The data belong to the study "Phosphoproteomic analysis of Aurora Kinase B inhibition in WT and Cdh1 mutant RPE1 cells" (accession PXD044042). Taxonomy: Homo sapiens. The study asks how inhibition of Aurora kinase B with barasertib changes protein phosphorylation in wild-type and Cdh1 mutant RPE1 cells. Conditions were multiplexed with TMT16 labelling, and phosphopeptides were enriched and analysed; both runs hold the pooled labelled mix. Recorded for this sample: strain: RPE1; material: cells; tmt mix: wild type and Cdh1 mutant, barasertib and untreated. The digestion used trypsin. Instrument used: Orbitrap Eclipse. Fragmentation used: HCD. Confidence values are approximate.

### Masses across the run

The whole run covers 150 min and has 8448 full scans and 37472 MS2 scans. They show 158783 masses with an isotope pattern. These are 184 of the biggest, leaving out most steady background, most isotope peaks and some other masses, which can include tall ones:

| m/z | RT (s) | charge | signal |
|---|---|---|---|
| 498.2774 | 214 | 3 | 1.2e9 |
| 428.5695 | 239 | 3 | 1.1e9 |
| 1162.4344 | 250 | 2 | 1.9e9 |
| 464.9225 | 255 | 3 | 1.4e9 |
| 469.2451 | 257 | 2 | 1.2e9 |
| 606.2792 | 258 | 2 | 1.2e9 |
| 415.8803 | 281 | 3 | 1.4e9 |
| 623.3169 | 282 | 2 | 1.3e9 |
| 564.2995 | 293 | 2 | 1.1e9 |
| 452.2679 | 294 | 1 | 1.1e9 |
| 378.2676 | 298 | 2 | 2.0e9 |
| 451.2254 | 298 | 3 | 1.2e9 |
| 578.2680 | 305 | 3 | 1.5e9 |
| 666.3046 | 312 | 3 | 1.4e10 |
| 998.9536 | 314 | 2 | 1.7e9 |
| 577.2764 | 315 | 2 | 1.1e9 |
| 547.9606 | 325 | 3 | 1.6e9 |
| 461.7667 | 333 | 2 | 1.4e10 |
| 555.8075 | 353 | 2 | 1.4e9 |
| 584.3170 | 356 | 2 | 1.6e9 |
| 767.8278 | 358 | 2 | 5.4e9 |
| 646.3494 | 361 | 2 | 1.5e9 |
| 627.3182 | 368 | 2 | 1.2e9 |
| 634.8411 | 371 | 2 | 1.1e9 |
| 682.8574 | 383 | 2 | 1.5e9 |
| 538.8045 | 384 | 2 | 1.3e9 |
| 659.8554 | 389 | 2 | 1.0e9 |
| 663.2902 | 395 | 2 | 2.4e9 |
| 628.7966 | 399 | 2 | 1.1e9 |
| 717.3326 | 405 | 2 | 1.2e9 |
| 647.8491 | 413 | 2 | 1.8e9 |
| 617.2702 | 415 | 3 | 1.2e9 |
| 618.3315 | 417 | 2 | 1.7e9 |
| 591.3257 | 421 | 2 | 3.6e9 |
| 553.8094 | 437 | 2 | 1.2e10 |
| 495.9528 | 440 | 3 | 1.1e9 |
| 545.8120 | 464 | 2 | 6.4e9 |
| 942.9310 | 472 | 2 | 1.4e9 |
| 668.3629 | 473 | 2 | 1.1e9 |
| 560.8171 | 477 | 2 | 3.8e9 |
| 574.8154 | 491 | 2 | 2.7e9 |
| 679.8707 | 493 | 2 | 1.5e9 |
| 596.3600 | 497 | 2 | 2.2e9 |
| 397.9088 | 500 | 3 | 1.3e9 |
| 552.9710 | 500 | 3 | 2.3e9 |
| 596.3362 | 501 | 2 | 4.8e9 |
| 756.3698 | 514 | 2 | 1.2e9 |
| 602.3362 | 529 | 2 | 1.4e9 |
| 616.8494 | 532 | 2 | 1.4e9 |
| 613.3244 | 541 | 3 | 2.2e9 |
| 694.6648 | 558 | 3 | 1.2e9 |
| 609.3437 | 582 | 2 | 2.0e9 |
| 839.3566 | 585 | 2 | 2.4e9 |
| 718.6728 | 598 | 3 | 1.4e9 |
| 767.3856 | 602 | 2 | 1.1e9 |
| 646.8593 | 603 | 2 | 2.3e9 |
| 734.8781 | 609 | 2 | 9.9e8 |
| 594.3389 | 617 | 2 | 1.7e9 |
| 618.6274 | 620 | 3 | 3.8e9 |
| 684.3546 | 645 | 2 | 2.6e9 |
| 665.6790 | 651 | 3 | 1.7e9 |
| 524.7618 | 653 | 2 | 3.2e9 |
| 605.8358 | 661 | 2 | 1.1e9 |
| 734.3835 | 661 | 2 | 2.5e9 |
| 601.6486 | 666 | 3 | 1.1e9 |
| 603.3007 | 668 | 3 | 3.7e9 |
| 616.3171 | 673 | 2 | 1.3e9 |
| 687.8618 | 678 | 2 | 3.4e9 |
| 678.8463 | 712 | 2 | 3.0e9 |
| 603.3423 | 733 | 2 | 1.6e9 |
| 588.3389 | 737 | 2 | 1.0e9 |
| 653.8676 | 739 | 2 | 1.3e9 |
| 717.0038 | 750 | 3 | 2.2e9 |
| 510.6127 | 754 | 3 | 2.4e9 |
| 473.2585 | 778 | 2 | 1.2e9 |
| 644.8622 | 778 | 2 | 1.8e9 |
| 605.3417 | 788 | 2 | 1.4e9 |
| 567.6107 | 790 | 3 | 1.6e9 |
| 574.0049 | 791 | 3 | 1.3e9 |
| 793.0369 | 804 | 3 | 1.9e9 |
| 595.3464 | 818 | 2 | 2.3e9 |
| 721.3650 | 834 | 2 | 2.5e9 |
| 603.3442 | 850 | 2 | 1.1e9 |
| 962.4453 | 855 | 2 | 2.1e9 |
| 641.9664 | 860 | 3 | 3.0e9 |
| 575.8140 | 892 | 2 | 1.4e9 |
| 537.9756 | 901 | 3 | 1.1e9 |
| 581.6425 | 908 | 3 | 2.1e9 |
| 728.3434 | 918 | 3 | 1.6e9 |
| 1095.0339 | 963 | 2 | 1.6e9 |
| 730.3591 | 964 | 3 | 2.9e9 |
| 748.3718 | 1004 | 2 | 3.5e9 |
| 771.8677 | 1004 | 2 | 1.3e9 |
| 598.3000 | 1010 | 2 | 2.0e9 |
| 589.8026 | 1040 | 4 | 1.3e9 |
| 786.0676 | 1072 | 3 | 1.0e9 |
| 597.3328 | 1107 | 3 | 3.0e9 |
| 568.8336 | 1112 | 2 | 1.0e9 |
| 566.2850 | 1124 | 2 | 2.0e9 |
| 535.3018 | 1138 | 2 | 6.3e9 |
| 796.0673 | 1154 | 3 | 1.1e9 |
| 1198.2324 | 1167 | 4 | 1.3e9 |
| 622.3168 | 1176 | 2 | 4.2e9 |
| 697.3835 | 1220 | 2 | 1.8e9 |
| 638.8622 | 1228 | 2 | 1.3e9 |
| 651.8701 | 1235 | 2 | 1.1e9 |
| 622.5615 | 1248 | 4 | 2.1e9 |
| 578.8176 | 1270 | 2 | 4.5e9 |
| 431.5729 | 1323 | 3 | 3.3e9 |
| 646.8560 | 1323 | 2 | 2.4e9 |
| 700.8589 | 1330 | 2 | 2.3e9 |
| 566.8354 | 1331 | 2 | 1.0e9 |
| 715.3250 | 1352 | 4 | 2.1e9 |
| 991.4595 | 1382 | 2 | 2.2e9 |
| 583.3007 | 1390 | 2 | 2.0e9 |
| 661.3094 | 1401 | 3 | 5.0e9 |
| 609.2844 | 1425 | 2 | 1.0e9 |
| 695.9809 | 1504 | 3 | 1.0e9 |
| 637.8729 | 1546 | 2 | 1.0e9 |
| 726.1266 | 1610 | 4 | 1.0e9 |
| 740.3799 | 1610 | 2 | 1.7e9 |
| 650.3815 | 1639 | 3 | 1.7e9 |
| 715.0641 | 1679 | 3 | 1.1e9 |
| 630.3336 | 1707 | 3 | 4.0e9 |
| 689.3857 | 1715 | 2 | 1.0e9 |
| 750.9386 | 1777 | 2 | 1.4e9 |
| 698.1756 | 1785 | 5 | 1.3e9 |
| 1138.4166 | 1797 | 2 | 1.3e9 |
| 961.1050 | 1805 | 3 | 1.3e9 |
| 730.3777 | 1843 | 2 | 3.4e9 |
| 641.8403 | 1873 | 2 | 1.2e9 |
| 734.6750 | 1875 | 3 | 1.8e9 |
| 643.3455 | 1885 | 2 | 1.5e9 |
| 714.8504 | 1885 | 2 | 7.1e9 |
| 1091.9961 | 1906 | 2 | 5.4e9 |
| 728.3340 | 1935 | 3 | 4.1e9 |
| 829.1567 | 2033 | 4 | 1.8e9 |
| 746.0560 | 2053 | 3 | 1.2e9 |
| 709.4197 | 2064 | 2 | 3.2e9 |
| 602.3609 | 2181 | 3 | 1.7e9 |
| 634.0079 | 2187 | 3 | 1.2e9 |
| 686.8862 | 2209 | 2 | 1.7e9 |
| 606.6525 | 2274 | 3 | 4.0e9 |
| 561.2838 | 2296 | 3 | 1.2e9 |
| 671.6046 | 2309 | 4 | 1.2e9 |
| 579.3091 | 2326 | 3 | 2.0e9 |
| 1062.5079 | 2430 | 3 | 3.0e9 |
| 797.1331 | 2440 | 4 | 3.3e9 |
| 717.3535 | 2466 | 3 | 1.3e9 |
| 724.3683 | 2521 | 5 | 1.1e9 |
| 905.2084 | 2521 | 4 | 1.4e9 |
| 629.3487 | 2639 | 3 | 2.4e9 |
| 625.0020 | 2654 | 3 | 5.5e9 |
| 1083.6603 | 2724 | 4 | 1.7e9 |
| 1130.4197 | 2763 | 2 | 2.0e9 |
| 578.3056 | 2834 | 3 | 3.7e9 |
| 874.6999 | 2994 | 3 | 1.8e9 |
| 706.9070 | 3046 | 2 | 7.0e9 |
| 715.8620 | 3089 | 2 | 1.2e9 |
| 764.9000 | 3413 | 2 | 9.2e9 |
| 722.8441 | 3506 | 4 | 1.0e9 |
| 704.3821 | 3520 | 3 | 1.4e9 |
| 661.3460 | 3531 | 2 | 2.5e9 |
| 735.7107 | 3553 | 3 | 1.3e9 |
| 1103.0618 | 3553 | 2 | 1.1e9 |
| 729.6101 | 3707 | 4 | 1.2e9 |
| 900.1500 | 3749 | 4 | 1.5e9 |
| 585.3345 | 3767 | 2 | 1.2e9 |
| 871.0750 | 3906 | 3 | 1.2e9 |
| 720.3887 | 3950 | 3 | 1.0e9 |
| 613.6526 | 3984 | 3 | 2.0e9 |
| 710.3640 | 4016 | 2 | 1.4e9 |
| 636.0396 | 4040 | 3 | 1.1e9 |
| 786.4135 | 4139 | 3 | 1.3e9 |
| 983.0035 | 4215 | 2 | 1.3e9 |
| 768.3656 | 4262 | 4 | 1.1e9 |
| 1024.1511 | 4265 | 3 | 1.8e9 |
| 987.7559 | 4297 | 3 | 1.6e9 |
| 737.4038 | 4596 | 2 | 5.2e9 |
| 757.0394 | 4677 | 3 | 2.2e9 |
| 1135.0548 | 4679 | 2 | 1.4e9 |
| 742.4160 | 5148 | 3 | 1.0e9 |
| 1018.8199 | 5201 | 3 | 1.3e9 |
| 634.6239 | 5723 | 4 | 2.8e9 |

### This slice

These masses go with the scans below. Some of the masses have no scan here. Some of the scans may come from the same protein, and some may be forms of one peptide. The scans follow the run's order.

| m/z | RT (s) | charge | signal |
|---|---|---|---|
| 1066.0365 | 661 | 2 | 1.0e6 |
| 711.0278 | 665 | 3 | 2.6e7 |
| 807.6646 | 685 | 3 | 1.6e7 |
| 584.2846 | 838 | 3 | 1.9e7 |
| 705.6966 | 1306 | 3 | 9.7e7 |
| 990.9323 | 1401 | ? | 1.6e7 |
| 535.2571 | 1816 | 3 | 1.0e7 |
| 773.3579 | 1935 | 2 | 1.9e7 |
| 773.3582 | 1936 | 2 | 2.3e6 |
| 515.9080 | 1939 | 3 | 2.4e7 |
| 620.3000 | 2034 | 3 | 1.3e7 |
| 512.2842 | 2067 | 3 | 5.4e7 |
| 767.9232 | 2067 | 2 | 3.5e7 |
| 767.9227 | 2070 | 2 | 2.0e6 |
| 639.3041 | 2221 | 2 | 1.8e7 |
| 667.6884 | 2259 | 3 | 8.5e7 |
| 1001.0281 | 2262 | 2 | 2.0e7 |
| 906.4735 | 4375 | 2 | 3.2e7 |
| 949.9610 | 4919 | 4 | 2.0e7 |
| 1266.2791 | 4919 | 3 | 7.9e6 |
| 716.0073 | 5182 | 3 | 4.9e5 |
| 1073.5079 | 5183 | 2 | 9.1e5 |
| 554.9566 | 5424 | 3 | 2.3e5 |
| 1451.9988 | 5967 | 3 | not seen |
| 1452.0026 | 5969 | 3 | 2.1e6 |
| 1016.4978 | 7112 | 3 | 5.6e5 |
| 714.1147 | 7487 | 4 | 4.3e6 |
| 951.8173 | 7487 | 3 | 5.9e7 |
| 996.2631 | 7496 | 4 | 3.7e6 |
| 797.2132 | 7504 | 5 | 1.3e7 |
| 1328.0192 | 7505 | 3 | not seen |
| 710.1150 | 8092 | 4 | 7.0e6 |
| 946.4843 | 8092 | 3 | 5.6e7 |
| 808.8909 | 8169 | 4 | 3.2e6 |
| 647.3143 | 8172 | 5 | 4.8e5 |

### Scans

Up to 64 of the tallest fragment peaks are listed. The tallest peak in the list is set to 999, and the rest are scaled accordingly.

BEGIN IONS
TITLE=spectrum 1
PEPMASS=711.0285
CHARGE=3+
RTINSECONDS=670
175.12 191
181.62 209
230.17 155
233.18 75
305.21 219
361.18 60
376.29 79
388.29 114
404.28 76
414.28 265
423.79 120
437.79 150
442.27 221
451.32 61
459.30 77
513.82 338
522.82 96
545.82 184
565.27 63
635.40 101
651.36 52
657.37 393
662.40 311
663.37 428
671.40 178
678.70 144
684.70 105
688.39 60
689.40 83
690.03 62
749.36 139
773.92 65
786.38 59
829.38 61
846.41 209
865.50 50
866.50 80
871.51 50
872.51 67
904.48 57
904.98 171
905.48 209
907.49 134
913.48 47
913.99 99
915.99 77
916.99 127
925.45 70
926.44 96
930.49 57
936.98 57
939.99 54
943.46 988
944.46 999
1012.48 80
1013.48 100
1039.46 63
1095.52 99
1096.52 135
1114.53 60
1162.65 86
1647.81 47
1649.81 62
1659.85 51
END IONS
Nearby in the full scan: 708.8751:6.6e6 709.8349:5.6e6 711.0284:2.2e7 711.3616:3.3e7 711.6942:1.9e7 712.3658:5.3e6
First choice: [+304.2071]-HK[+304.2071]M[+15.9949]S[+79.9663]PPPSGFGER
ID confidence: secure, 99%
Peak assignments: 175.12 (y1), 305.21 (cleaved tag), 361.18 (y3), 414.28 (a1), 437.79 (b2(2+)), 442.27 (b1), 545.82 (b4-H3PO4(2+)), 565.27 (y5), 749.36 (y7), 829.38 (y8-NH3), 846.41 (y8), 925.45 (y9-H2O), 943.46 (y9), 944.46 (y9 iso1), 1012.48 (y10-H3PO4), 1013.48 (y10-H3PO4 iso1)

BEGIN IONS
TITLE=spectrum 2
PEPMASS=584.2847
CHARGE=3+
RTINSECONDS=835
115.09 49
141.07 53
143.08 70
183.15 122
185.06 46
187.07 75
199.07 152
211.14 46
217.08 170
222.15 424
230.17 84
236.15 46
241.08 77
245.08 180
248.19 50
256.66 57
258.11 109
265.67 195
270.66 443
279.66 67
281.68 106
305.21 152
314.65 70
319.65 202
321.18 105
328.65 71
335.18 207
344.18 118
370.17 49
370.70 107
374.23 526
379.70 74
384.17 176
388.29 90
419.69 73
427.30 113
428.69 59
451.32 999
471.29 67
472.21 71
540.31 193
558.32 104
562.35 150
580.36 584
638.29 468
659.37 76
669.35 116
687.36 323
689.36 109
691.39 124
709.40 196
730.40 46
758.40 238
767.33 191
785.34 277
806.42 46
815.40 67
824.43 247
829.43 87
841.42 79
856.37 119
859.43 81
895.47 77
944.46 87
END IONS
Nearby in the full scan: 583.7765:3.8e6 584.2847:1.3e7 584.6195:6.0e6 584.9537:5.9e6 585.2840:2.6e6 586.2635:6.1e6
First choice: [+304.2071]-S[+79.9663]PSEAADEEK[+304.2071]
ID confidence: secure, 99%
Peak assignments: 115.09 (AA-CO internal), 143.08 (AA internal), 187.07 (AD internal), 199.07 (SE-H2O internal), 217.08 (SE internal), 245.08 (DE internal), 258.11 (AAD internal), 281.68 (y2-H2O(2+)), 305.21 (cleaved tag), 451.32 (y1), 471.29 (b2-H3PO4), 472.21 (b1), 558.32 (b3-H3PO4), 562.35 (y2-H2O), 580.36 (y2), 638.29 (b3-H2O), 687.36 (b4-H3PO4), 691.39 (y3-H2O), 709.40 (y3), 758.40 (b5-H3PO4), 767.33 (b4-H2O), 785.34 (b4), 806.42 (y4-H2O), 824.43 (y4), 829.43 (b6-H3PO4), 856.37 (b5), 895.47 (y5), 944.46 (b7-H3PO4)

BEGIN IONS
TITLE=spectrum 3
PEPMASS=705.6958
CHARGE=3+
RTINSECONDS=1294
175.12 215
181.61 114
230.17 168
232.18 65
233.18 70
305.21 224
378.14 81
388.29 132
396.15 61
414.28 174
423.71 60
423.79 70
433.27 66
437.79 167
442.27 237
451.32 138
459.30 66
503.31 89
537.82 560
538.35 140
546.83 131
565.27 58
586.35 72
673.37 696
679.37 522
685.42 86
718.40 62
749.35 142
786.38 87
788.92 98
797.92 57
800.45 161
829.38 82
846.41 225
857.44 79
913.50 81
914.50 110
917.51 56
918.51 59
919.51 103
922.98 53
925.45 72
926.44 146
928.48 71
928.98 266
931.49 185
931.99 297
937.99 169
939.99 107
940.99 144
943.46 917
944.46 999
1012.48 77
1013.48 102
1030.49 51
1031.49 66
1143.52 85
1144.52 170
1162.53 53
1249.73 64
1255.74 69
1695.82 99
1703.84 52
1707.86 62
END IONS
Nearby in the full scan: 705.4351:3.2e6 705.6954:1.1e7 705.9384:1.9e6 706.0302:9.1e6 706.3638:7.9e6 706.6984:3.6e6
Against scan 1, this peptide measures about 16.00 Da lighter. The peaks in common include scan 1's b1, b2(2+), y1, y5, y7, y8 and y9.
First choice: [+304.2071]-HK[+304.2071]MS[+79.9663]PPPSGFGER
ID confidence: secure, 99%
Peak assignments: 175.12 (y1), 305.21 (cleaved tag), 414.28 (a1), 423.71 (y8(2+)), 437.79 (b2(2+)), 442.27 (b1), 503.31 (b3(2+)), 537.82 (b4-H3PO4(2+)), 565.27 (y5), 586.35 (b5-H3PO4(2+)), 749.35 (y7), 829.38 (y8-NH3), 846.41 (y8), 925.45 (y9-H2O), 943.46 (y9), 944.46 (y9 iso1), 1012.48 (y10-H3PO4), 1143.52 (y11-H3PO4)

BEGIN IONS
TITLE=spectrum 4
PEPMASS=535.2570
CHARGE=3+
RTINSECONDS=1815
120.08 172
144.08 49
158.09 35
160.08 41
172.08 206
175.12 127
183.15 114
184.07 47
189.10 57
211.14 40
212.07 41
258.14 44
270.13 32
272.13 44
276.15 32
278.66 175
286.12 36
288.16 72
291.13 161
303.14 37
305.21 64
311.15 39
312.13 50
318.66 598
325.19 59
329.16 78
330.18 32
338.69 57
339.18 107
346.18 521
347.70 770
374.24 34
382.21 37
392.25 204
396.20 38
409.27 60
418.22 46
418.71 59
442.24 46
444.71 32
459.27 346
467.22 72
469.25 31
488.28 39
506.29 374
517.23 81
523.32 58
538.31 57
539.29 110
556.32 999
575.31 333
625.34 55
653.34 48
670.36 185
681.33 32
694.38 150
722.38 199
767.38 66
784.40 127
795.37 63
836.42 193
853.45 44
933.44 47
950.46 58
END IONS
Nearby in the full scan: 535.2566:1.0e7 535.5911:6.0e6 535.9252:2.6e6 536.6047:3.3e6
First choice: [+304.2071]-SNS[+79.9663]FNNPLGNR
ID confidence: secure, 99%
Peak assignments: 120.08 (imm F), 158.09 (y1-NH3), 175.12 (y1), 183.15 (PL-CO internal), 211.14 (PL internal), 272.13 (y2-NH3), 278.66 (y5(2+)), 305.21 (cleaved tag), 325.19 (NPL internal), 329.16 (y3-NH3), 346.18 (y3), 382.21 (NPLG internal), 392.25 (b1), 442.24 (y4-NH3), 459.27 (y4), 488.28 (b2-H2O), 506.29 (b2), 539.29 (y5-NH3), 556.32 (y5), 575.31 (b3-H3PO4), 653.34 (y6-NH3), 670.36 (y6), 722.38 (b4-H3PO4), 767.38 (y7-NH3), 784.40 (y7), 836.42 (b5-H3PO4), 950.46 (b6-H3PO4)

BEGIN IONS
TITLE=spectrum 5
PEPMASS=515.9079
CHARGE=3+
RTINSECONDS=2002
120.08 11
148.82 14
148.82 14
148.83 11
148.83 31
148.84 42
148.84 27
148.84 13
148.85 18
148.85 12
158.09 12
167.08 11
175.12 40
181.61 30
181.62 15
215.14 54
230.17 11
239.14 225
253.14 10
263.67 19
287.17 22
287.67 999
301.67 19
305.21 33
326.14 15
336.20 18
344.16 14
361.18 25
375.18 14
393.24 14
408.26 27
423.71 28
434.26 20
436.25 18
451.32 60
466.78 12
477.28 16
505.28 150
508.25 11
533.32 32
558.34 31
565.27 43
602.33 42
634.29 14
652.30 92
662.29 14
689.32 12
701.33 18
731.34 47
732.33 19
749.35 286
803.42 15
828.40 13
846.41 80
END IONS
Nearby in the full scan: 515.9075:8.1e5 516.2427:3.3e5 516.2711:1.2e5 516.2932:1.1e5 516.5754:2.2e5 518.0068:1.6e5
Relative to scan 3, this peptide measures about 569.36 Da lighter. The peaks in common include that scan's y1, y5, y7, y8 and y8(2+).
First choice: [+304.2071]-MS[+79.9663]PPPSGFGER
ID confidence: secure, 99%
Peak assignments: 120.08 (imm F), 158.09 (y1-NH3), 175.12 (y1), 305.21 (cleaved tag), 344.16 (y3-NH3), 361.18 (y3), 375.18 (y7(2+)), 408.26 (a1), 423.71 (y8(2+)), 436.25 (b1), 505.28 (b2-H3PO4), 508.25 (y4), 565.27 (y5), 602.33 (b3-H3PO4), 634.29 (y6-H2O), 652.30 (y6), 731.34 (y7-H2O), 732.33 (y7-NH3), 749.35 (y7), 828.40 (y8-H2O), 846.41 (y8)

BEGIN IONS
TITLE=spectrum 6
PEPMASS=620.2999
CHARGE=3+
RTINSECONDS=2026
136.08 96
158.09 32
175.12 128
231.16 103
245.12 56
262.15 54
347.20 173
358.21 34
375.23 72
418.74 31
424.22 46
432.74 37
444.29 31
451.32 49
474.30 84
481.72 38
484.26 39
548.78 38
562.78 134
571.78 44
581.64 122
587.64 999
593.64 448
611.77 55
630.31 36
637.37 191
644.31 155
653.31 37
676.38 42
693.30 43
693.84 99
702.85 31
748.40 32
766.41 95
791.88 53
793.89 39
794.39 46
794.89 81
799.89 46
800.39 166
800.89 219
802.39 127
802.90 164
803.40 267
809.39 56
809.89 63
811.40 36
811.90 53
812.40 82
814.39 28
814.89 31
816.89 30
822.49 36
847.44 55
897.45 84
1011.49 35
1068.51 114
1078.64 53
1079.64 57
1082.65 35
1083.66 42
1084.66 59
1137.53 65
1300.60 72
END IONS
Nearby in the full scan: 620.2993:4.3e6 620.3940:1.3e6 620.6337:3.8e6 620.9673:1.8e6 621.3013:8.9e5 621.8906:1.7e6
First choice: [+304.2071]-RYS[+79.9663]GNMEYVISR
ID confidence: secure, 99%
Peak assignments: 136.08 (imm Y), 158.09 (y1-NH3), 175.12 (y1), 231.16 (b1(2+)), 245.12 (y2-NH3), 262.15 (y2), 347.20 (b3-H3PO4(2+)), 358.21 (y3-NH3), 375.23 (y3), 432.74 (b5-H3PO4(2+)), 474.30 (y4), 481.72 (b5(2+)), 562.78 (b7-H3PO4(2+)), 587.64 (precursor-H3PO4(3+)), 611.77 (b7(2+)), 637.37 (y5), 644.31 (b8-H3PO4(2+)), 693.30 (b8(2+)), 693.84 (b9-H3PO4(2+)), 748.40 (y6-H2O), 766.41 (y6), 897.45 (y7), 1011.49 (y8), 1068.51 (y9), 1137.53 (y10-H3PO4), 1300.60 (y11-H3PO4)

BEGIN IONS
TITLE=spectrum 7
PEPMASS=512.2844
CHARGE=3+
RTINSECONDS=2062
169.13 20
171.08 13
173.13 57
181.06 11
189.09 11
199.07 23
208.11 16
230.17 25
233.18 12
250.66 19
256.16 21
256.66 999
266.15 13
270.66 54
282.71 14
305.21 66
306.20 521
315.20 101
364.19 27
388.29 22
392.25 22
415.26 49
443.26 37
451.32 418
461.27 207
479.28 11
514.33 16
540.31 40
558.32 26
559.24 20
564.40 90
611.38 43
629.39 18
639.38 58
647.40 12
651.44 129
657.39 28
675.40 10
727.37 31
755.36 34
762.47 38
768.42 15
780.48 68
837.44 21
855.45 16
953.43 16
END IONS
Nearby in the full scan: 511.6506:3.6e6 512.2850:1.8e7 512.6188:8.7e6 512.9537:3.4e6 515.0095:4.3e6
First choice: [+304.2071]-SS[+79.9663]PVESLK[+304.2071]
ID confidence: secure, 98%
Peak assignments: 282.71 (y2(2+)), 305.21 (cleaved tag), 392.25 (b1), 451.32 (y1), 461.27 (b2-H3PO4), 558.32 (b3-H3PO4), 559.24 (b2), 564.40 (y2), 651.44 (y3), 657.39 (b4-H3PO4), 727.37 (a4), 755.36 (b4), 762.47 (y4-H2O), 780.48 (y4), 953.43 (b6-H2O)

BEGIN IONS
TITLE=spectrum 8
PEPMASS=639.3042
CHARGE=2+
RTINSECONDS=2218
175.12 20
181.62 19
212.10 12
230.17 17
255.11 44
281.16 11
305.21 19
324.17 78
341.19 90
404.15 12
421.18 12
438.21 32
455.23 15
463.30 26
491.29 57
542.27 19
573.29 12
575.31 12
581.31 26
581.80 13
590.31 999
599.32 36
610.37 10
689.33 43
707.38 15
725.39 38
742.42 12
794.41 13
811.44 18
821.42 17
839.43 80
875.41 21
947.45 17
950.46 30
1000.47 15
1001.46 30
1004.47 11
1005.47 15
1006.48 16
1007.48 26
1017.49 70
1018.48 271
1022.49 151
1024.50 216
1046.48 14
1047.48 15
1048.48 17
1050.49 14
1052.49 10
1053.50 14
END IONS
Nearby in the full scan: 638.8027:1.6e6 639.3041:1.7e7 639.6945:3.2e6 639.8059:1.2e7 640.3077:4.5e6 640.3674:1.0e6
First choice: [+304.2071]-WFSNPS[+79.9663]R
ID confidence: secure, 98%
Peak assignments: 175.12 (y1), 212.10 (NP internal), 305.21 (cleaved tag), 341.19 (y3-H3PO4), 455.23 (y4-H3PO4), 463.30 (a1), 491.29 (b1), 542.27 (y5-H3PO4), 590.31 (precursor-H3PO4(2+)), 610.37 (a2), 689.33 (y6-H3PO4), 707.38 (b3-H2O), 725.39 (b3), 811.44 (a4), 821.42 (b4-H2O), 839.43 (b4)

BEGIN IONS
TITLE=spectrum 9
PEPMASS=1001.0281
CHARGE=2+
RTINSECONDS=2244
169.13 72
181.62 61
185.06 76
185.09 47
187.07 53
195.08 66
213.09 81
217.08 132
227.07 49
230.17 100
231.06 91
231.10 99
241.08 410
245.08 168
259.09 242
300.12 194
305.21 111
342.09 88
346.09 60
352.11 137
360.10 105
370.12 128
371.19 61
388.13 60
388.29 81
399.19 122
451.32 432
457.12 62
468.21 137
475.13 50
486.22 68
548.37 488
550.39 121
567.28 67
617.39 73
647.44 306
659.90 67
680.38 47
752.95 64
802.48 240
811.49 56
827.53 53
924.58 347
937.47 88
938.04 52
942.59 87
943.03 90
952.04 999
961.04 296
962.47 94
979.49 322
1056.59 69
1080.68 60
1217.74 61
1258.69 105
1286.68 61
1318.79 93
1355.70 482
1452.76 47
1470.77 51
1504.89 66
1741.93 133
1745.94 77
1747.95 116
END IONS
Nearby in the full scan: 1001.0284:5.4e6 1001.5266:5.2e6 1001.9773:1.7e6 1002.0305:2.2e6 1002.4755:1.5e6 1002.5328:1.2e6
First choice: [+42.0106]-AADVSVTHRPPLS[+79.9663]PK[+304.2071]
ID confidence: secure, 99%
Peak assignments: 185.09 (b2), 187.07 (AD internal), 300.12 (b3), 305.21 (cleaved tag), 371.19 (a4), 399.19 (b4), 451.32 (y1), 468.21 (b5-H2O), 486.22 (b5), 548.37 (y2), 567.28 (b6-H2O), 617.39 (y3-H3PO4), 659.90 (y9-H3PO4(2+)), 752.95 (y11-H3PO4(2+)), 802.48 (y12-H3PO4(2+)), 827.53 (y5-H3PO4), 924.58 (y6-H3PO4), 952.04 (precursor-H3PO4(2+)), 962.47 (b9-NH3), 979.49 (b9), 1080.68 (y7-H3PO4), 1217.74 (y8-H3PO4), 1258.69 (a12), 1286.68 (b12), 1318.79 (y9-H3PO4), 1355.70 (b13-H3PO4), 1452.76 (b14-H3PO4), 1504.89 (y11-H3PO4)

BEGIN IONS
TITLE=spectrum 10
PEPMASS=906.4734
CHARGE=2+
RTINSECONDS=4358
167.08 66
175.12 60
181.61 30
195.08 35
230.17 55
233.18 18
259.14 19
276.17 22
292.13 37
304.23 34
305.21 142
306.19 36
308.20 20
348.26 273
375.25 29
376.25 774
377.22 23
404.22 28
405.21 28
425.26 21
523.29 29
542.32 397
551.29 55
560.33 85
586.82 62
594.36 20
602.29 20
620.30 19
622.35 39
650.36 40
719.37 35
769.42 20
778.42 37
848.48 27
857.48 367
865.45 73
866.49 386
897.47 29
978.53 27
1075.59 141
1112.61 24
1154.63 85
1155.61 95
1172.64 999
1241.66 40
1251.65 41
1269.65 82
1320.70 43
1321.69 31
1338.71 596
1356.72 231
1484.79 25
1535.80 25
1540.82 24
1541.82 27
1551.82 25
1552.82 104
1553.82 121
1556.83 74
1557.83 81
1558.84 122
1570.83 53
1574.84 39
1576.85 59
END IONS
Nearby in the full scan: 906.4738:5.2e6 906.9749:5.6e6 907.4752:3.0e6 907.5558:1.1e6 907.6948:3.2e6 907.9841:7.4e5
First choice: [+304.2071]-APS[+79.9663]PPLSQVFQTR
ID confidence: secure, 99%
Peak assignments: 175.12 (y1), 259.14 (y2-NH3), 276.17 (y2), 305.21 (cleaved tag), 308.20 (PPL internal), 348.26 (a1), 376.25 (b1), 404.22 (y3), 523.29 (PPLSQ internal), 542.32 (b3-H3PO4), 551.29 (y4), 586.82 (y10(2+)), 622.35 (PPLSQV internal), 650.36 (y5), 778.42 (y6), 857.48 (precursor-H3PO4(2+)), 865.45 (y7), 978.53 (y8), 1075.59 (y9), 1154.63 (y10-H2O), 1155.61 (y10-NH3), 1172.64 (y10), 1241.66 (y11-H3PO4), 1338.71 (y12-H3PO4)

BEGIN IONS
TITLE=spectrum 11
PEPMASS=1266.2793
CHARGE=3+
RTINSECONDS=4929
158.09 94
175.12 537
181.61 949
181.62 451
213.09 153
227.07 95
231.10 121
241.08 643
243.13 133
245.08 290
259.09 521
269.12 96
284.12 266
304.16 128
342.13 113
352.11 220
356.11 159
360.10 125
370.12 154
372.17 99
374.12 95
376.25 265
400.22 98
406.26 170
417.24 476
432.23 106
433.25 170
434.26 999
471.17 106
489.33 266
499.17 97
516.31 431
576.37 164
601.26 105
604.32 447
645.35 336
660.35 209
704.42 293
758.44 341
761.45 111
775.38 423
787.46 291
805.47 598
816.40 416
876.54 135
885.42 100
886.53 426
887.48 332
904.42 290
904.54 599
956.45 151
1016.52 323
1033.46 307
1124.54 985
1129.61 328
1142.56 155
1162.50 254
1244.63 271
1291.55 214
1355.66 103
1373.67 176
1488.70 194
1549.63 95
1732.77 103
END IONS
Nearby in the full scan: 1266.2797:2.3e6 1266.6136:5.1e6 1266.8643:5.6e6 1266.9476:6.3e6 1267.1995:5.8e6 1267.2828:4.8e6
First choice: [+304.2071]-ALSQTVPSSGTNGVSLPADC[+57.0215]TGAVPAAS[+79.9663]PDTAAWR
ID confidence: probable, 85%
Peak assignments: 158.09 (y1-NH3), 175.12 (y1), 284.12 (PAD internal), 376.25 (b1), 432.23 (y3), 489.33 (b2), 576.37 (b3), 604.32 (y5), 704.42 (b4), 787.46 (b5-H2O), 805.47 (b5), 816.40 (y7), 876.54 (a6), 885.42 (y8-H3PO4), 886.53 (b6-H2O), 904.54 (b6), 956.45 (y9-H3PO4), 1124.54 (y11-H3PO4)

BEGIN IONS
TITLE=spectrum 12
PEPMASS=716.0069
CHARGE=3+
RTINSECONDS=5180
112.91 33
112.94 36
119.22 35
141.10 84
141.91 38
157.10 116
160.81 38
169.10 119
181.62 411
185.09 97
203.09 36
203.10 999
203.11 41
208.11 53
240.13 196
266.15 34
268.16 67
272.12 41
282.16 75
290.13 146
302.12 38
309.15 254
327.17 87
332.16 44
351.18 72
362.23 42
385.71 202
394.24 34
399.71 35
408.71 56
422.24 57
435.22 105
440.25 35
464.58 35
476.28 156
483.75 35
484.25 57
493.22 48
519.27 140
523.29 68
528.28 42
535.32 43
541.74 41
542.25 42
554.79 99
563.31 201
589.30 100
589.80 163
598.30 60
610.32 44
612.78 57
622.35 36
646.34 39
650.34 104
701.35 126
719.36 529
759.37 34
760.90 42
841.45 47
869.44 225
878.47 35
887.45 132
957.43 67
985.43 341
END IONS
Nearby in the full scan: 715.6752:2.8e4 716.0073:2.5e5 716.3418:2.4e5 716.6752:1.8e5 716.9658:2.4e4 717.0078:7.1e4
First choice: [+304.2071]-GNSSS[+79.9663]PAPAASITSMLSPS
ID confidence: probable, 90%
Peak assignments: 141.10 (PA-CO internal), 169.10 (PA internal), 185.09 (y2-H2O), 203.10 (y2), 240.13 (APA internal), 266.15 (PAP internal), 272.12 (y3-H2O), 290.13 (y3), 327.17 (PAAS internal), 332.16 (SML internal), 362.23 (b1), 440.25 (PAASI internal), 476.28 (b2), 535.32 (a3), 563.31 (b3), 622.35 (a4), 650.34 (b4), 719.36 (b5-H3PO4), 887.45 (b7-H3PO4), 957.43 (a7), 985.43 (b7)

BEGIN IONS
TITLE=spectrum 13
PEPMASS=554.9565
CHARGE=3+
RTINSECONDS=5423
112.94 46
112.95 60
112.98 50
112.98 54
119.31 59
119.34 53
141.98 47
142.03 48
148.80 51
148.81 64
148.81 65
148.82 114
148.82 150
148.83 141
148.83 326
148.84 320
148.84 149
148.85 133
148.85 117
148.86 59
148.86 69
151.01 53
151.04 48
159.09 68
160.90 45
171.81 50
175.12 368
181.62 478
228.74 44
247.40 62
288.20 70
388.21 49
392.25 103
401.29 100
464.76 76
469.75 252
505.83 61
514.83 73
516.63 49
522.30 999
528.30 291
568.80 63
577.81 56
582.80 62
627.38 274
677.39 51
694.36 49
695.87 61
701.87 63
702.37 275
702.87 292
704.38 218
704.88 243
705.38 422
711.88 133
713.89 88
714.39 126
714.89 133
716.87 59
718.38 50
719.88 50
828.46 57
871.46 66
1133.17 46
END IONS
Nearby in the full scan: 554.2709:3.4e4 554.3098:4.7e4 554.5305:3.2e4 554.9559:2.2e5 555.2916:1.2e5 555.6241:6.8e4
First choice: unassigned

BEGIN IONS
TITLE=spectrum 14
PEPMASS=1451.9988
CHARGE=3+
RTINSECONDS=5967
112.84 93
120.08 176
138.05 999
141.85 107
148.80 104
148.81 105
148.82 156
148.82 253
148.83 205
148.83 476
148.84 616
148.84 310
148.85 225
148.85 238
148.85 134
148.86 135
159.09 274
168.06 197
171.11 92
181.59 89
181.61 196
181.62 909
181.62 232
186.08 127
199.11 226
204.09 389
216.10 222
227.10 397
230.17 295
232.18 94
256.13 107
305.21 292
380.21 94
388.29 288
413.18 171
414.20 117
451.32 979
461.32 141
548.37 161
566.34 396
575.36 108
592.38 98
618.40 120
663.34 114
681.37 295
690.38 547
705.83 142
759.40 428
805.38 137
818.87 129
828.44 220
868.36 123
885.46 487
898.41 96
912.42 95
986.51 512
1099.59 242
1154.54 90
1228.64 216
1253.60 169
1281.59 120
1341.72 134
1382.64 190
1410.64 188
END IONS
First choice: [+304.2071]-RNDS[+79.9663]YTEEEPEWFSAGPTSQSETIELTGFDDK[+304.2071]
ID confidence: probable, 95%
Other candidates: [+304.2071]-RNDSYT[+79.9663]EEEPEWFSAGPTSQSETIELTGFDDK[+304.2071] - outside chance, 5%
Peak assignments (first sequence): 120.08 (imm F), 159.09 (imm W), 216.10 (SAG internal), 256.13 (GPT internal), 305.21 (cleaved tag), 380.21 (b4-H3PO4(2+)), 413.18 (PEW internal), 414.20 (PTSQ internal), 451.32 (y1), 461.32 (b1), 566.34 (y2), 575.36 (b2), 681.37 (y3), 690.38 (b3), 705.83 (b9-H3PO4(2+)), 759.40 (b4-H3PO4), 818.87 (b11-H3PO4(2+)), 828.44 (y4), 885.46 (y5), 986.51 (y6), 1099.59 (y7), 1228.64 (y8), 1281.59 (b8-H3PO4), 1341.72 (y9), 1410.64 (b9-H3PO4)

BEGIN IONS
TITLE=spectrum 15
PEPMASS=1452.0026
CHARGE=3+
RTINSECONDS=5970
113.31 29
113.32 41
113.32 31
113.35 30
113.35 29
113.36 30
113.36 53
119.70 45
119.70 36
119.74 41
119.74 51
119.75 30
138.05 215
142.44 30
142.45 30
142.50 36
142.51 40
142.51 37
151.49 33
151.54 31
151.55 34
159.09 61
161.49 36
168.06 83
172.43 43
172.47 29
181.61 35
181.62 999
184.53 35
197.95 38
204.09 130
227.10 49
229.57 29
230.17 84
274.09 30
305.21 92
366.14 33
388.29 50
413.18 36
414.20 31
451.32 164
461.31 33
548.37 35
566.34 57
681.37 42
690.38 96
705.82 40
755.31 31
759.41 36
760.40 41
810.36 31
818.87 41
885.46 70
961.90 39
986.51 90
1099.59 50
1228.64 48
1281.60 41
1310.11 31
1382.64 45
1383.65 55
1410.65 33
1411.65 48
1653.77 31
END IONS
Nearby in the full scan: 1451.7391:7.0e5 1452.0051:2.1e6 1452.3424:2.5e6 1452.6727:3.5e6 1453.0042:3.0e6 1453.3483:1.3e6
Same precursor as scan 14 and at about the same time. Recurring here: scan 14's b3, y1, y2, y3, y5, y6, y7 and y8.
First choice: [+304.2071]-RNDS[+79.9663]YTEEEPEWFSAGPTSQSETIELTGFDDK[+304.2071]
ID confidence: uncertain, 55%
Other candidates: [+304.2071]-RNDSYT[+79.9663]EEEPEWFSAGPTSQSETIELTGFDDK[+304.2071] - outside chance, 30%
Peak assignments (first sequence): 159.09 (imm W), 305.21 (cleaved tag), 413.18 (PEW internal), 414.20 (PTSQ internal), 451.32 (y1), 461.31 (b1), 566.34 (y2), 681.37 (y3), 690.38 (b3), 705.82 (b9-H3PO4(2+)), 759.41 (b4-H3PO4), 818.87 (b11-H3PO4(2+)), 885.46 (y5), 986.51 (y6), 1099.59 (y7), 1228.64 (y8), 1281.60 (b8-H3PO4), 1410.65 (b9-H3PO4), 1411.65 (b9-H3PO4 iso1)

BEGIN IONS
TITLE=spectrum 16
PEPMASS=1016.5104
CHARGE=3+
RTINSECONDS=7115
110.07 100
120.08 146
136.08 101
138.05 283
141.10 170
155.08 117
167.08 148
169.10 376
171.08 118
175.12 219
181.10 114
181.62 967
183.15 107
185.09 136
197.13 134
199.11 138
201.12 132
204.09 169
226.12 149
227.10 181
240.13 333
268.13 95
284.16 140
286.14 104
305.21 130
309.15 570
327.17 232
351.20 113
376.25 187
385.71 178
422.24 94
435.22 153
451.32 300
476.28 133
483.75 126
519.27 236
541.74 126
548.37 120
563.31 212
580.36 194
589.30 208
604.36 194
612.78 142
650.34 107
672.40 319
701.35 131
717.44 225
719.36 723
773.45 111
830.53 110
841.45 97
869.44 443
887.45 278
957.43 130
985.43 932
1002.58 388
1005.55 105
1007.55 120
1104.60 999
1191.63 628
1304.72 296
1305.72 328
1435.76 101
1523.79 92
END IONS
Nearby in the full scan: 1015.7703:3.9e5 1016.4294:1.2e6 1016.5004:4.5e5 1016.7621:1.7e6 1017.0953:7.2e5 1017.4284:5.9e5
Against scan 12, the neutral mass is about 901.51 Da heavier. Recurring here: scan 12's b2, b3, b4 and b7. Moved by the same mass: that scan's y2 to 1104.60 (y10 here), y3 to 1191.63 (y11 here).
First choice: [+304.2071]-GNSSS[+79.9663]PAPAASITSMLSPSFTPTSVIR
ID confidence: secure, 98%
Peak assignments: 120.08 (imm F), 175.12 (y1), 240.13 (APA internal), 268.13 (PTS-H2O internal), 286.14 (PTS internal), 305.21 (cleaved tag), 327.17 (PAAS internal), 476.28 (b2), 563.31 (b3), 650.34 (b4), 672.40 (y6), 719.36 (b5-H3PO4), 773.45 (y7), 887.45 (b7-H3PO4), 957.43 (a7), 985.43 (b7), 1007.55 (y9), 1104.60 (y10), 1191.63 (y11), 1304.72 (y12), 1305.72 (y12 iso1), 1435.76 (y13)

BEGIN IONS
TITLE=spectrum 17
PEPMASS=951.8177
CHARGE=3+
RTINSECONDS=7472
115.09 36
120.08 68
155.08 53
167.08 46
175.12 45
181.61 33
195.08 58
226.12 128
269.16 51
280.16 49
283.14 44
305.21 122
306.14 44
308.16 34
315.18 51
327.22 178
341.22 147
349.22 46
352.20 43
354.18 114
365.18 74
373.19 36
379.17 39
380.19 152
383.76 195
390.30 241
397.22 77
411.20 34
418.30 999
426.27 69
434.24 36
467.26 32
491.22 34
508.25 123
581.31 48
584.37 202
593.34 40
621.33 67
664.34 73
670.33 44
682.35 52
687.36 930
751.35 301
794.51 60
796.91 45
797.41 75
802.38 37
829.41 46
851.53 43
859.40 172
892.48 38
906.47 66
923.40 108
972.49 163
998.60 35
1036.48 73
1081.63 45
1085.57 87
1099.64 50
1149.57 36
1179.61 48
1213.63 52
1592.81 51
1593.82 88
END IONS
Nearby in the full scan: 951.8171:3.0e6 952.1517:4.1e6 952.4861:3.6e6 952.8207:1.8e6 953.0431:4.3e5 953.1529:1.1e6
First choice: [+304.2071]-IPS[+79.9663]PIGFTPGPQQLLGDPFQGM[+15.9949]R
ID confidence: secure, 99%
Peak assignments: 120.08 (imm F), 175.12 (y1), 283.14 (GPQ internal), 305.21 (cleaved tag), 306.14 (GFT internal), 315.18 (y3-CH4SO), 354.18 (PQQ internal), 373.19 (PFQ internal), 379.17 (y3), 380.19 (PGPQ internal), 390.30 (a1), 411.20 (GPQQ internal), 418.30 (b1), 467.26 (PQQL internal), 508.25 (PGPQQ internal), 584.37 (b3-H3PO4), 621.33 (PGPQQL internal), 664.34 (b3-H2O), 682.35 (b3), 687.36 (y6-CH4SO), 751.35 (y6), 794.51 (b5-H3PO4), 802.38 (y7-CH4SO), 851.53 (b6-H3PO4), 859.40 (y8-CH4SO), 892.48 (b5), 923.40 (y8), 972.49 (y9-CH4SO), 998.60 (b7-H3PO4), 1036.48 (y9), 1085.57 (y10-CH4SO), 1099.64 (b8-H3PO4), 1149.57 (y10), 1179.61 (b8-H2O), 1213.63 (y11-CH4SO), 1592.81 (y15-CH4SO), 1593.82 (y15-CH4SO iso1)

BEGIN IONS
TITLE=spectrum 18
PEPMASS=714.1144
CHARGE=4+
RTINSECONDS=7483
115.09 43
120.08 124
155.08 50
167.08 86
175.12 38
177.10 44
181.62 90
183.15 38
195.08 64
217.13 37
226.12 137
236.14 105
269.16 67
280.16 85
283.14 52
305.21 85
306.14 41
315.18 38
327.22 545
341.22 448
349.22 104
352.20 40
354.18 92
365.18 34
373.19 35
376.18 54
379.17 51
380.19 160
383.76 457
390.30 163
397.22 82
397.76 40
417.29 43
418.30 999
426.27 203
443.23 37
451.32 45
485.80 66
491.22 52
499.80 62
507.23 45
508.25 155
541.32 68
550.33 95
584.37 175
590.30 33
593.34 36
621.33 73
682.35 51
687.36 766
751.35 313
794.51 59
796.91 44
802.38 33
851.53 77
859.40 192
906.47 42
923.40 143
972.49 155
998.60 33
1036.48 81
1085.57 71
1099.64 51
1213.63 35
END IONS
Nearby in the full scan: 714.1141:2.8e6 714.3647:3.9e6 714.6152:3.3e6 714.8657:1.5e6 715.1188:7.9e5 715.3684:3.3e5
Same neutral mass as scan 17, in a different charge state and at about the same time. Recurring here: scan 17's b1, b3, y1, y3, y6, y8 and y9.
First choice: [+304.2071]-IPS[+79.9663]PIGFTPGPQQLLGDPFQGM[+15.9949]R
ID confidence: secure, 99%
Peak assignments: 120.08 (imm F), 175.12 (y1), 283.14 (GPQ internal), 305.21 (cleaved tag), 306.14 (GFT internal), 315.18 (y3-CH4SO), 354.18 (PQQ internal), 373.19 (PFQ internal), 376.18 (y6(2+)), 379.17 (y3), 380.19 (PGPQ internal), 390.30 (a1), 418.30 (b1), 443.23 (y4-CH4SO), 507.23 (y4), 508.25 (PGPQQ internal), 584.37 (b3-H3PO4), 590.30 (y5-CH4SO), 621.33 (PGPQQL internal), 682.35 (b3), 687.36 (y6-CH4SO), 751.35 (y6), 794.51 (b5-H3PO4), 802.38 (y7-CH4SO), 851.53 (b6-H3PO4), 859.40 (y8-CH4SO), 923.40 (y8), 972.49 (y9-CH4SO), 998.60 (b7-H3PO4), 1036.48 (y9), 1085.57 (y10-CH4SO), 1099.64 (b8-H3PO4), 1213.63 (y11-CH4SO)

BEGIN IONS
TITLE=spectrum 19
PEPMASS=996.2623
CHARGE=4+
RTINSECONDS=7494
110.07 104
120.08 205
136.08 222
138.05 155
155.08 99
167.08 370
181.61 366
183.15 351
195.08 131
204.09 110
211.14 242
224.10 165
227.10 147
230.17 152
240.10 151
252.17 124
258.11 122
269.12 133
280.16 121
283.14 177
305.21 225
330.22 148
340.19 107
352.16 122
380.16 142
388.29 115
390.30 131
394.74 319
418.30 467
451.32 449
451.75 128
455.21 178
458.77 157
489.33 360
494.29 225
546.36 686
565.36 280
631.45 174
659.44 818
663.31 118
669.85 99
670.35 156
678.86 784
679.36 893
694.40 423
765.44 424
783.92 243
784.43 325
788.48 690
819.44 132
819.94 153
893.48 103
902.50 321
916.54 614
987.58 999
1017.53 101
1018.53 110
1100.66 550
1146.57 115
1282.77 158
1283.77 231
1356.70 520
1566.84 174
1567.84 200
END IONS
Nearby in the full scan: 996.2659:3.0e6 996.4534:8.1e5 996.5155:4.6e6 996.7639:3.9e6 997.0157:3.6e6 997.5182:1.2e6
First choice: [+304.2071]-LAGLEQAILS[+79.9663]PGQNSGNYFAPIPLEDHAENK[+304.2071]
ID confidence: probable, 85%
Other candidates: [+304.2071]-LAGLEQAILSPGQNS[+79.9663]GNYFAPIPLEDHAENK[+304.2071] - outside chance, 10%
Peak assignments (first sequence): 110.07 (imm H), 120.08 (imm F), 136.08 (imm Y), 155.08 (PG internal), 183.15 (PI-CO internal), 211.14 (PI internal), 240.10 (EQ-H2O internal), 258.11 (EQ internal), 283.14 (PGQ internal), 305.21 (cleaved tag), 340.19 (PLE internal), 390.30 (a1), 418.30 (b1), 451.32 (y1), 451.75 (y5(2+)), 455.21 (PLED internal), 489.33 (b2), 546.36 (b3), 565.36 (y2), 631.45 (a4), 659.44 (b4), 663.31 (PLEDHA internal), 669.85 (y9-H2O(2+)), 670.35 (y9-NH3(2+)), 678.86 (y9(2+)), 679.36 (y9(2+) iso1), 694.40 (y3), 765.44 (y4), 783.92 (y11(2+)), 784.43 (y11(2+) iso1), 788.48 (b5), 819.44 (y12(2+)), 819.94 (y12(2+) iso1), 902.50 (y5), 916.54 (b6), 987.58 (b7), 1017.53 (y6), 1018.53 (y6 iso1), 1100.66 (b8), 1146.57 (y7), 1282.77 (b10-H3PO4), 1283.77 (b10-H3PO4 iso1), 1356.70 (y9), 1566.84 (y11), 1567.84 (y11 iso1)

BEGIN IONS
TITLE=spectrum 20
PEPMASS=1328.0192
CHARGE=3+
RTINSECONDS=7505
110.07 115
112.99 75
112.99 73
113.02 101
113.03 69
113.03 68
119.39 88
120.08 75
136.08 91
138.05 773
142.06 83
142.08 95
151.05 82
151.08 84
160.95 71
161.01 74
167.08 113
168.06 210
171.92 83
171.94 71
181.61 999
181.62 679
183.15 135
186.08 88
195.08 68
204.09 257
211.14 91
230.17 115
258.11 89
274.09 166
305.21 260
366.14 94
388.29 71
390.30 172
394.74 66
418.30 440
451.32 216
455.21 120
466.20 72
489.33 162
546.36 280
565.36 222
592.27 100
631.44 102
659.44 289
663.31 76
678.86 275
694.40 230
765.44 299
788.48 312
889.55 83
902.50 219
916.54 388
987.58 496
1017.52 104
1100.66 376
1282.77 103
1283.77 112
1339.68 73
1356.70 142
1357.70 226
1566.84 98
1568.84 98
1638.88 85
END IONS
Same neutral mass as scan 19, in a different charge state and at about the same time. Shared peaks include that scan's y2, y3, y4, y5, y6, y9, y9(2+) and y11.
First choice: [+304.2071]-LAGLEQAILS[+79.9663]PGQNSGNYFAPIPLEDHAENK[+304.2071]
ID confidence: favoured, 80%
Other candidates: [+304.2071]-LAGLEQAILSPGQNS[+79.9663]GNYFAPIPLEDHAENK[+304.2071] - outside chance, 10%; [+304.2071]-LAGLEQAILSPGQNSGNY[+79.9663]FAPIPLEDHAENK[+304.2071] - outside chance, 5%
Peak assignments (first sequence): 110.07 (imm H), 120.08 (imm F), 136.08 (imm Y), 183.15 (PI-CO internal), 211.14 (PI internal), 258.11 (EQ internal), 305.21 (cleaved tag), 390.30 (a1), 418.30 (b1), 451.32 (y1), 455.21 (PLED internal), 489.33 (b2), 546.36 (b3), 565.36 (y2), 592.27 (PLEDH internal), 631.44 (a4), 659.44 (b4), 663.31 (PLEDHA internal), 678.86 (y9(2+)), 694.40 (y3), 765.44 (y4), 788.48 (b5), 902.50 (y5), 916.54 (b6), 987.58 (b7), 1017.52 (y6), 1100.66 (b8), 1282.77 (b10-H3PO4), 1283.77 (b10-H3PO4 iso1), 1339.68 (y9-NH3), 1356.70 (y9), 1357.70 (y9 iso1), 1566.84 (y11)

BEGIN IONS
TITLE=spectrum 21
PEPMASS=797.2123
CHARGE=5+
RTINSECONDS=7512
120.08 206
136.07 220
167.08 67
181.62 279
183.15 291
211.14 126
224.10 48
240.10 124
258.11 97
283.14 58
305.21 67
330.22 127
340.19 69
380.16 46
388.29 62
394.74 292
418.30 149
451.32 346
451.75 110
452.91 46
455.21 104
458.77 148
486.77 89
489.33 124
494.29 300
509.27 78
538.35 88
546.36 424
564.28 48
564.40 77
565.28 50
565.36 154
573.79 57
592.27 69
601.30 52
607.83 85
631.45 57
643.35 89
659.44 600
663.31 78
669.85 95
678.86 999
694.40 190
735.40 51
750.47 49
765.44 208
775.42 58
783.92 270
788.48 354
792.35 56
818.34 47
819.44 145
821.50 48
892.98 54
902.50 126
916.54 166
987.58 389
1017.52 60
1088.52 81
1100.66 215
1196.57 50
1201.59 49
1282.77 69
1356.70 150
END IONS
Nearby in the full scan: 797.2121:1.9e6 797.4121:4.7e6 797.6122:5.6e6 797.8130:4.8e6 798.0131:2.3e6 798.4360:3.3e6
The same neutral mass as scan 19, in a different charge state and at about the same time. Recurring here: scan 19's y4, y5, y5(2+), y6, y9, y9(2+), y11(2+) and y12(2+).
First choice: [+304.2071]-LAGLEQAILS[+79.9663]PGQNSGNYFAPIPLEDHAENK[+304.2071]
ID confidence: probable, 85%
Other candidates: [+304.2071]-LAGLEQAILSPGQNS[+79.9663]GNYFAPIPLEDHAENK[+304.2071] - outside chance, 10%
Peak assignments (first sequence): 120.08 (imm F), 136.07 (imm Y), 183.15 (PI-CO internal), 211.14 (PI internal), 240.10 (EQ-H2O internal), 258.11 (EQ internal), 283.14 (PGQ internal), 305.21 (cleaved tag), 340.19 (PLE internal), 418.30 (b1), 451.32 (y1), 451.75 (y5(2+)), 452.91 (y9(3+)), 455.21 (PLED internal), 489.33 (b2), 509.27 (y6(2+)), 546.36 (b3), 565.36 (y2), 573.79 (y7(2+)), 592.27 (PLEDH internal), 631.45 (a4), 659.44 (b4), 663.31 (PLEDHA internal), 669.85 (y9-H2O(2+)), 678.86 (y9(2+)), 694.40 (y3), 735.40 (y10(2+)), 765.44 (y4), 775.42 (y11-NH3(2+)), 783.92 (y11(2+)), 788.48 (b5), 819.44 (y12(2+)), 892.98 (y13(2+)), 902.50 (y5), 916.54 (b6), 987.58 (b7), 1017.52 (y6), 1100.66 (b8), 1282.77 (b10-H3PO4), 1356.70 (y9)

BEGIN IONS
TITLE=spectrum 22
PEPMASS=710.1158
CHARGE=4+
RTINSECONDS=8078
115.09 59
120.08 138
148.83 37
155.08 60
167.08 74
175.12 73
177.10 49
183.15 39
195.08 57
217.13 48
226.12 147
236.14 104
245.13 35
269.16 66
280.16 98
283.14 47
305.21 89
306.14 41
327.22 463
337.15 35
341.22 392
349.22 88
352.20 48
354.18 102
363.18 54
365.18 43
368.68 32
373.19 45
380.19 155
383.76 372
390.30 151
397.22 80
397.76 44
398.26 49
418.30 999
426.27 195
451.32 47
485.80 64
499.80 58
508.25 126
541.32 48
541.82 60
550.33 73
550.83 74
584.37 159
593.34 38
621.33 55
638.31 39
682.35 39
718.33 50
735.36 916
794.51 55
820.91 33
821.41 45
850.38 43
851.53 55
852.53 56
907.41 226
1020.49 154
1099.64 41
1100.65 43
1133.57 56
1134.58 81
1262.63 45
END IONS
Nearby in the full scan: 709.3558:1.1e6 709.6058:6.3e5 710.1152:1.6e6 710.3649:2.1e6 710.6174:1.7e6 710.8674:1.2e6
Compared with scan 18, the neutral mass is about 15.99 Da lighter. Recurring here: scan 18's b1, b3 and y1. Shifted by that mass: that scan's y3 to 363.18, y6 to 735.36, y8 to 907.41, y9 to 1020.49.
First choice: [+304.2071]-IPS[+79.9663]PIGFTPGPQQLLGDPFQGMR
ID confidence: secure, 99%
Peak assignments: 120.08 (imm F), 155.08 (PG internal), 175.12 (y1), 217.13 (PF-CO internal), 226.12 (PQ internal), 245.13 (PF internal), 283.14 (GPQ internal), 305.21 (cleaved tag), 306.14 (GFT internal), 354.18 (PQQ internal), 363.18 (y3), 373.19 (PFQ internal), 380.19 (PGPQ internal), 390.30 (a1), 418.30 (b1), 508.25 (PGPQQ internal), 584.37 (b3-H3PO4), 621.33 (PGPQQL internal), 638.31 (y5), 682.35 (b3), 718.33 (y6-NH3), 735.36 (y6), 794.51 (b5-H3PO4), 820.91 (y15(2+)), 821.41 (y15(2+) iso1), 850.38 (y7), 851.53 (b6-H3PO4), 852.53 (b6-H3PO4 iso1), 907.41 (y8), 1020.49 (y9), 1099.64 (b8-H3PO4), 1100.65 (b8-H3PO4 iso1), 1133.57 (y10)

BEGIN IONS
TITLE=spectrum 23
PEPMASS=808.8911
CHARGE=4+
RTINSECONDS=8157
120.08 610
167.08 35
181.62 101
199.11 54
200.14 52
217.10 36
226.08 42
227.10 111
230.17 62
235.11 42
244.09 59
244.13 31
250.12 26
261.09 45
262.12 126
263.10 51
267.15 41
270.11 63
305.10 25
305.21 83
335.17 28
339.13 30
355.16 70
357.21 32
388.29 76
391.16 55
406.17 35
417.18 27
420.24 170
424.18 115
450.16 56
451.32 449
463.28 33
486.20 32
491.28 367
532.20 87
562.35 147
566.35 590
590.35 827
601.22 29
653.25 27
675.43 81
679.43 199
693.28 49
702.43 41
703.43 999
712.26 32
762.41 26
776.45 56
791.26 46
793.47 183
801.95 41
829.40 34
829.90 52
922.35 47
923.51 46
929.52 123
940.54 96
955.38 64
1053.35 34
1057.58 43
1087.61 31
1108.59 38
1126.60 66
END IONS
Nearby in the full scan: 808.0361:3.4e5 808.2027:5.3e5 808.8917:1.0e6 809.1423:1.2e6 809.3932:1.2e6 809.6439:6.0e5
First choice: [+304.2071]-DAVLPEQS[+79.9663]PGDFDFNEFFNLDK[+304.2071]
ID confidence: secure, 99%
Peak assignments: 120.08 (imm F), 199.11 (PE-CO internal), 226.08 (NE-H2O internal), 227.10 (PE internal), 235.11 (DF-CO internal), 244.09 (NE internal), 262.12 (FN internal), 263.10 (DF internal), 270.11 (PGD internal), 305.21 (cleaved tag), 355.16 (PEQ internal), 391.16 (FNE internal), 417.18 (PGDF internal), 420.24 (b1), 451.32 (y1), 463.28 (a2), 491.28 (b2), 532.20 (PGDFD internal), 562.35 (a3), 566.35 (y2), 590.35 (b3), 675.43 (a4), 679.43 (y3), 703.43 (b4), 776.45 (y4-NH3), 793.47 (y4), 923.51 (y5-NH3), 929.52 (b6), 940.54 (y5), 1057.58 (b7), 1087.61 (y6), 1126.60 (b8-H3PO4)

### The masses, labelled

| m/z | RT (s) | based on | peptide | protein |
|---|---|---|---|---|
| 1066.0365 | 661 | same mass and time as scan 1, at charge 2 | [+304.2071]-HK[+304.2071]M[+15.9949]S[+79.9663]PPPSGFGER | RAVER1 |
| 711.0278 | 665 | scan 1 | [+304.2071]-HK[+304.2071]M[+15.9949]S[+79.9663]PPPSGFGER | RAVER1 |
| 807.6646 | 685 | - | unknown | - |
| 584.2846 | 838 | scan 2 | [+304.2071]-S[+79.9663]PSEAADEEK[+304.2071] | a variant or close relative of RANBP3 |
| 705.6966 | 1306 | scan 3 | [+304.2071]-HK[+304.2071]MS[+79.9663]PPPSGFGER | RAVER1 |
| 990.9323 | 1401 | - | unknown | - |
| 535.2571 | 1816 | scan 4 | [+304.2071]-SNS[+79.9663]FNNPLGNR | LATS1 |
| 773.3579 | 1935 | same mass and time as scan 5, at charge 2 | [+304.2071]-MS[+79.9663]PPPSGFGER | RAVER1 |
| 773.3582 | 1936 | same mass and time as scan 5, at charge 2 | [+304.2071]-MS[+79.9663]PPPSGFGER | RAVER1 |
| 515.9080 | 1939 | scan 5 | [+304.2071]-MS[+79.9663]PPPSGFGER | RAVER1 |
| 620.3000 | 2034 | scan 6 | [+304.2071]-RYS[+79.9663]GNMEYVISR | LATS1 |
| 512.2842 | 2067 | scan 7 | [+304.2071]-SS[+79.9663]PVESLK[+304.2071] | EIF4ENIF1 |
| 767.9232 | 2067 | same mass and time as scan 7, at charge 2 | [+304.2071]-SS[+79.9663]PVESLK[+304.2071] | EIF4ENIF1 |
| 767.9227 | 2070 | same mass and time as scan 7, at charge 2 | [+304.2071]-SS[+79.9663]PVESLK[+304.2071] | EIF4ENIF1 |
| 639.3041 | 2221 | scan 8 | [+304.2071]-WFSNPS[+79.9663]R | EIF4ENIF1 |
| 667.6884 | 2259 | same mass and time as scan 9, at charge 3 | [+42.0106]-AADVSVTHRPPLS[+79.9663]PK[+304.2071] | RAVER1 (or a close relative) |
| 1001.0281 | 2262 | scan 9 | [+42.0106]-AADVSVTHRPPLS[+79.9663]PK[+304.2071] | RAVER1 (or a close relative) |
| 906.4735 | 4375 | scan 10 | [+304.2071]-APS[+79.9663]PPLSQVFQTR | EIF4ENIF1 |
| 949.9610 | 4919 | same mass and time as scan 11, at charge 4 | [+304.2071]-ALSQTVPSSGTNGVSLPADC[+57.0215]TGAVPAAS[+79.9663]PDTAAWR | RANBP3 |
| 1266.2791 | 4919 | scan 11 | [+304.2071]-ALSQTVPSSGTNGVSLPADC[+57.0215]TGAVPAAS[+79.9663]PDTAAWR | RANBP3 |
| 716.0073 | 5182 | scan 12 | [+304.2071]-GNSSS[+79.9663]PAPAASITSMLSPS | EIF4ENIF1 |
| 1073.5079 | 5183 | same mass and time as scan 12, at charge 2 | [+304.2071]-GNSSS[+79.9663]PAPAASITSMLSPS | EIF4ENIF1 |
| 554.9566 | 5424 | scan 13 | unknown | - |
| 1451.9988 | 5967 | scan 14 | [+304.2071]-RNDS[+79.9663]YTEEEPEWFSAGPTSQSETIELTGFDDK[+304.2071] (site uncertain) | EIF4ENIF1 |
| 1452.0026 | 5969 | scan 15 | [+304.2071]-RNDS[+79.9663]YTEEEPEWFSAGPTSQSETIELTGFDDK[+304.2071] (site uncertain) | EIF4ENIF1 |
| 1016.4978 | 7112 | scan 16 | [+304.2071]-GNSSS[+79.9663]PAPAASITSMLSPSFTPTSVIR | EIF4ENIF1 |
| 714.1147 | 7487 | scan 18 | [+304.2071]-IPS[+79.9663]PIGFTPGPQQLLGDPFQGM[+15.9949]R | EIF4ENIF1 |
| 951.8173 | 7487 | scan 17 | [+304.2071]-IPS[+79.9663]PIGFTPGPQQLLGDPFQGM[+15.9949]R | EIF4ENIF1 |
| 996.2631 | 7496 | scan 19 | [+304.2071]-LAGLEQAILS[+79.9663]PGQNSGNYFAPIPLEDHAENK[+304.2071] (site uncertain) | EIF4ENIF1 |
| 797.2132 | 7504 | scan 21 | [+304.2071]-LAGLEQAILS[+79.9663]PGQNSGNYFAPIPLEDHAENK[+304.2071] (site uncertain) | EIF4ENIF1 |
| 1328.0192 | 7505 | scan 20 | [+304.2071]-LAGLEQAILS[+79.9663]PGQNSGNYFAPIPLEDHAENK[+304.2071] (site uncertain) | EIF4ENIF1 |
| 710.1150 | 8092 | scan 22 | [+304.2071]-IPS[+79.9663]PIGFTPGPQQLLGDPFQGMR | EIF4ENIF1 |
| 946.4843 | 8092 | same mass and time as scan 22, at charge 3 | [+304.2071]-IPS[+79.9663]PIGFTPGPQQLLGDPFQGMR | EIF4ENIF1 |
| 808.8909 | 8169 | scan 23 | [+304.2071]-DAVLPEQS[+79.9663]PGDFDFNEFFNLDK[+304.2071] | EIF4ENIF1 |
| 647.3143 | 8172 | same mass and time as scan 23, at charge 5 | [+304.2071]-DAVLPEQS[+79.9663]PGDFDFNEFFNLDK[+304.2071] | EIF4ENIF1 |

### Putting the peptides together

- Scans 1, 3, 5 and 9: 3 peptides of Isoform 2 of Ribonucleoprotein PTB-binding 1 (RAVER1, Q8IY67-2). These scans cover residues 2-16 and 614-626 of its 739 residues. 1 of the peptides could also come from a close relative.
- Scans 2 and 11: 2 peptides of Ran-binding protein 3 (RANBP3, Q9H6Z4) or of its close relatives.
- Scans 4 and 6: 2 peptides of Serine/threonine-protein kinase LATS1 (LATS1, O95835). These scans cover residues 276-287 and 462-472 of its 1130 residues.
- Scans 7, 8, 10, 12, 14, 15, 16, 17, 18, 19, 20, 21, 22 and 23: 9 peptides of Eukaryotic translation initiation factor 4E transporter (EIF4ENIF1, Q9NRA8). These scans cover residues 77-84, 210-241, 294-315, 340-346, 365-395, 562-574, 585-607 and 677-703 of its 985 residues.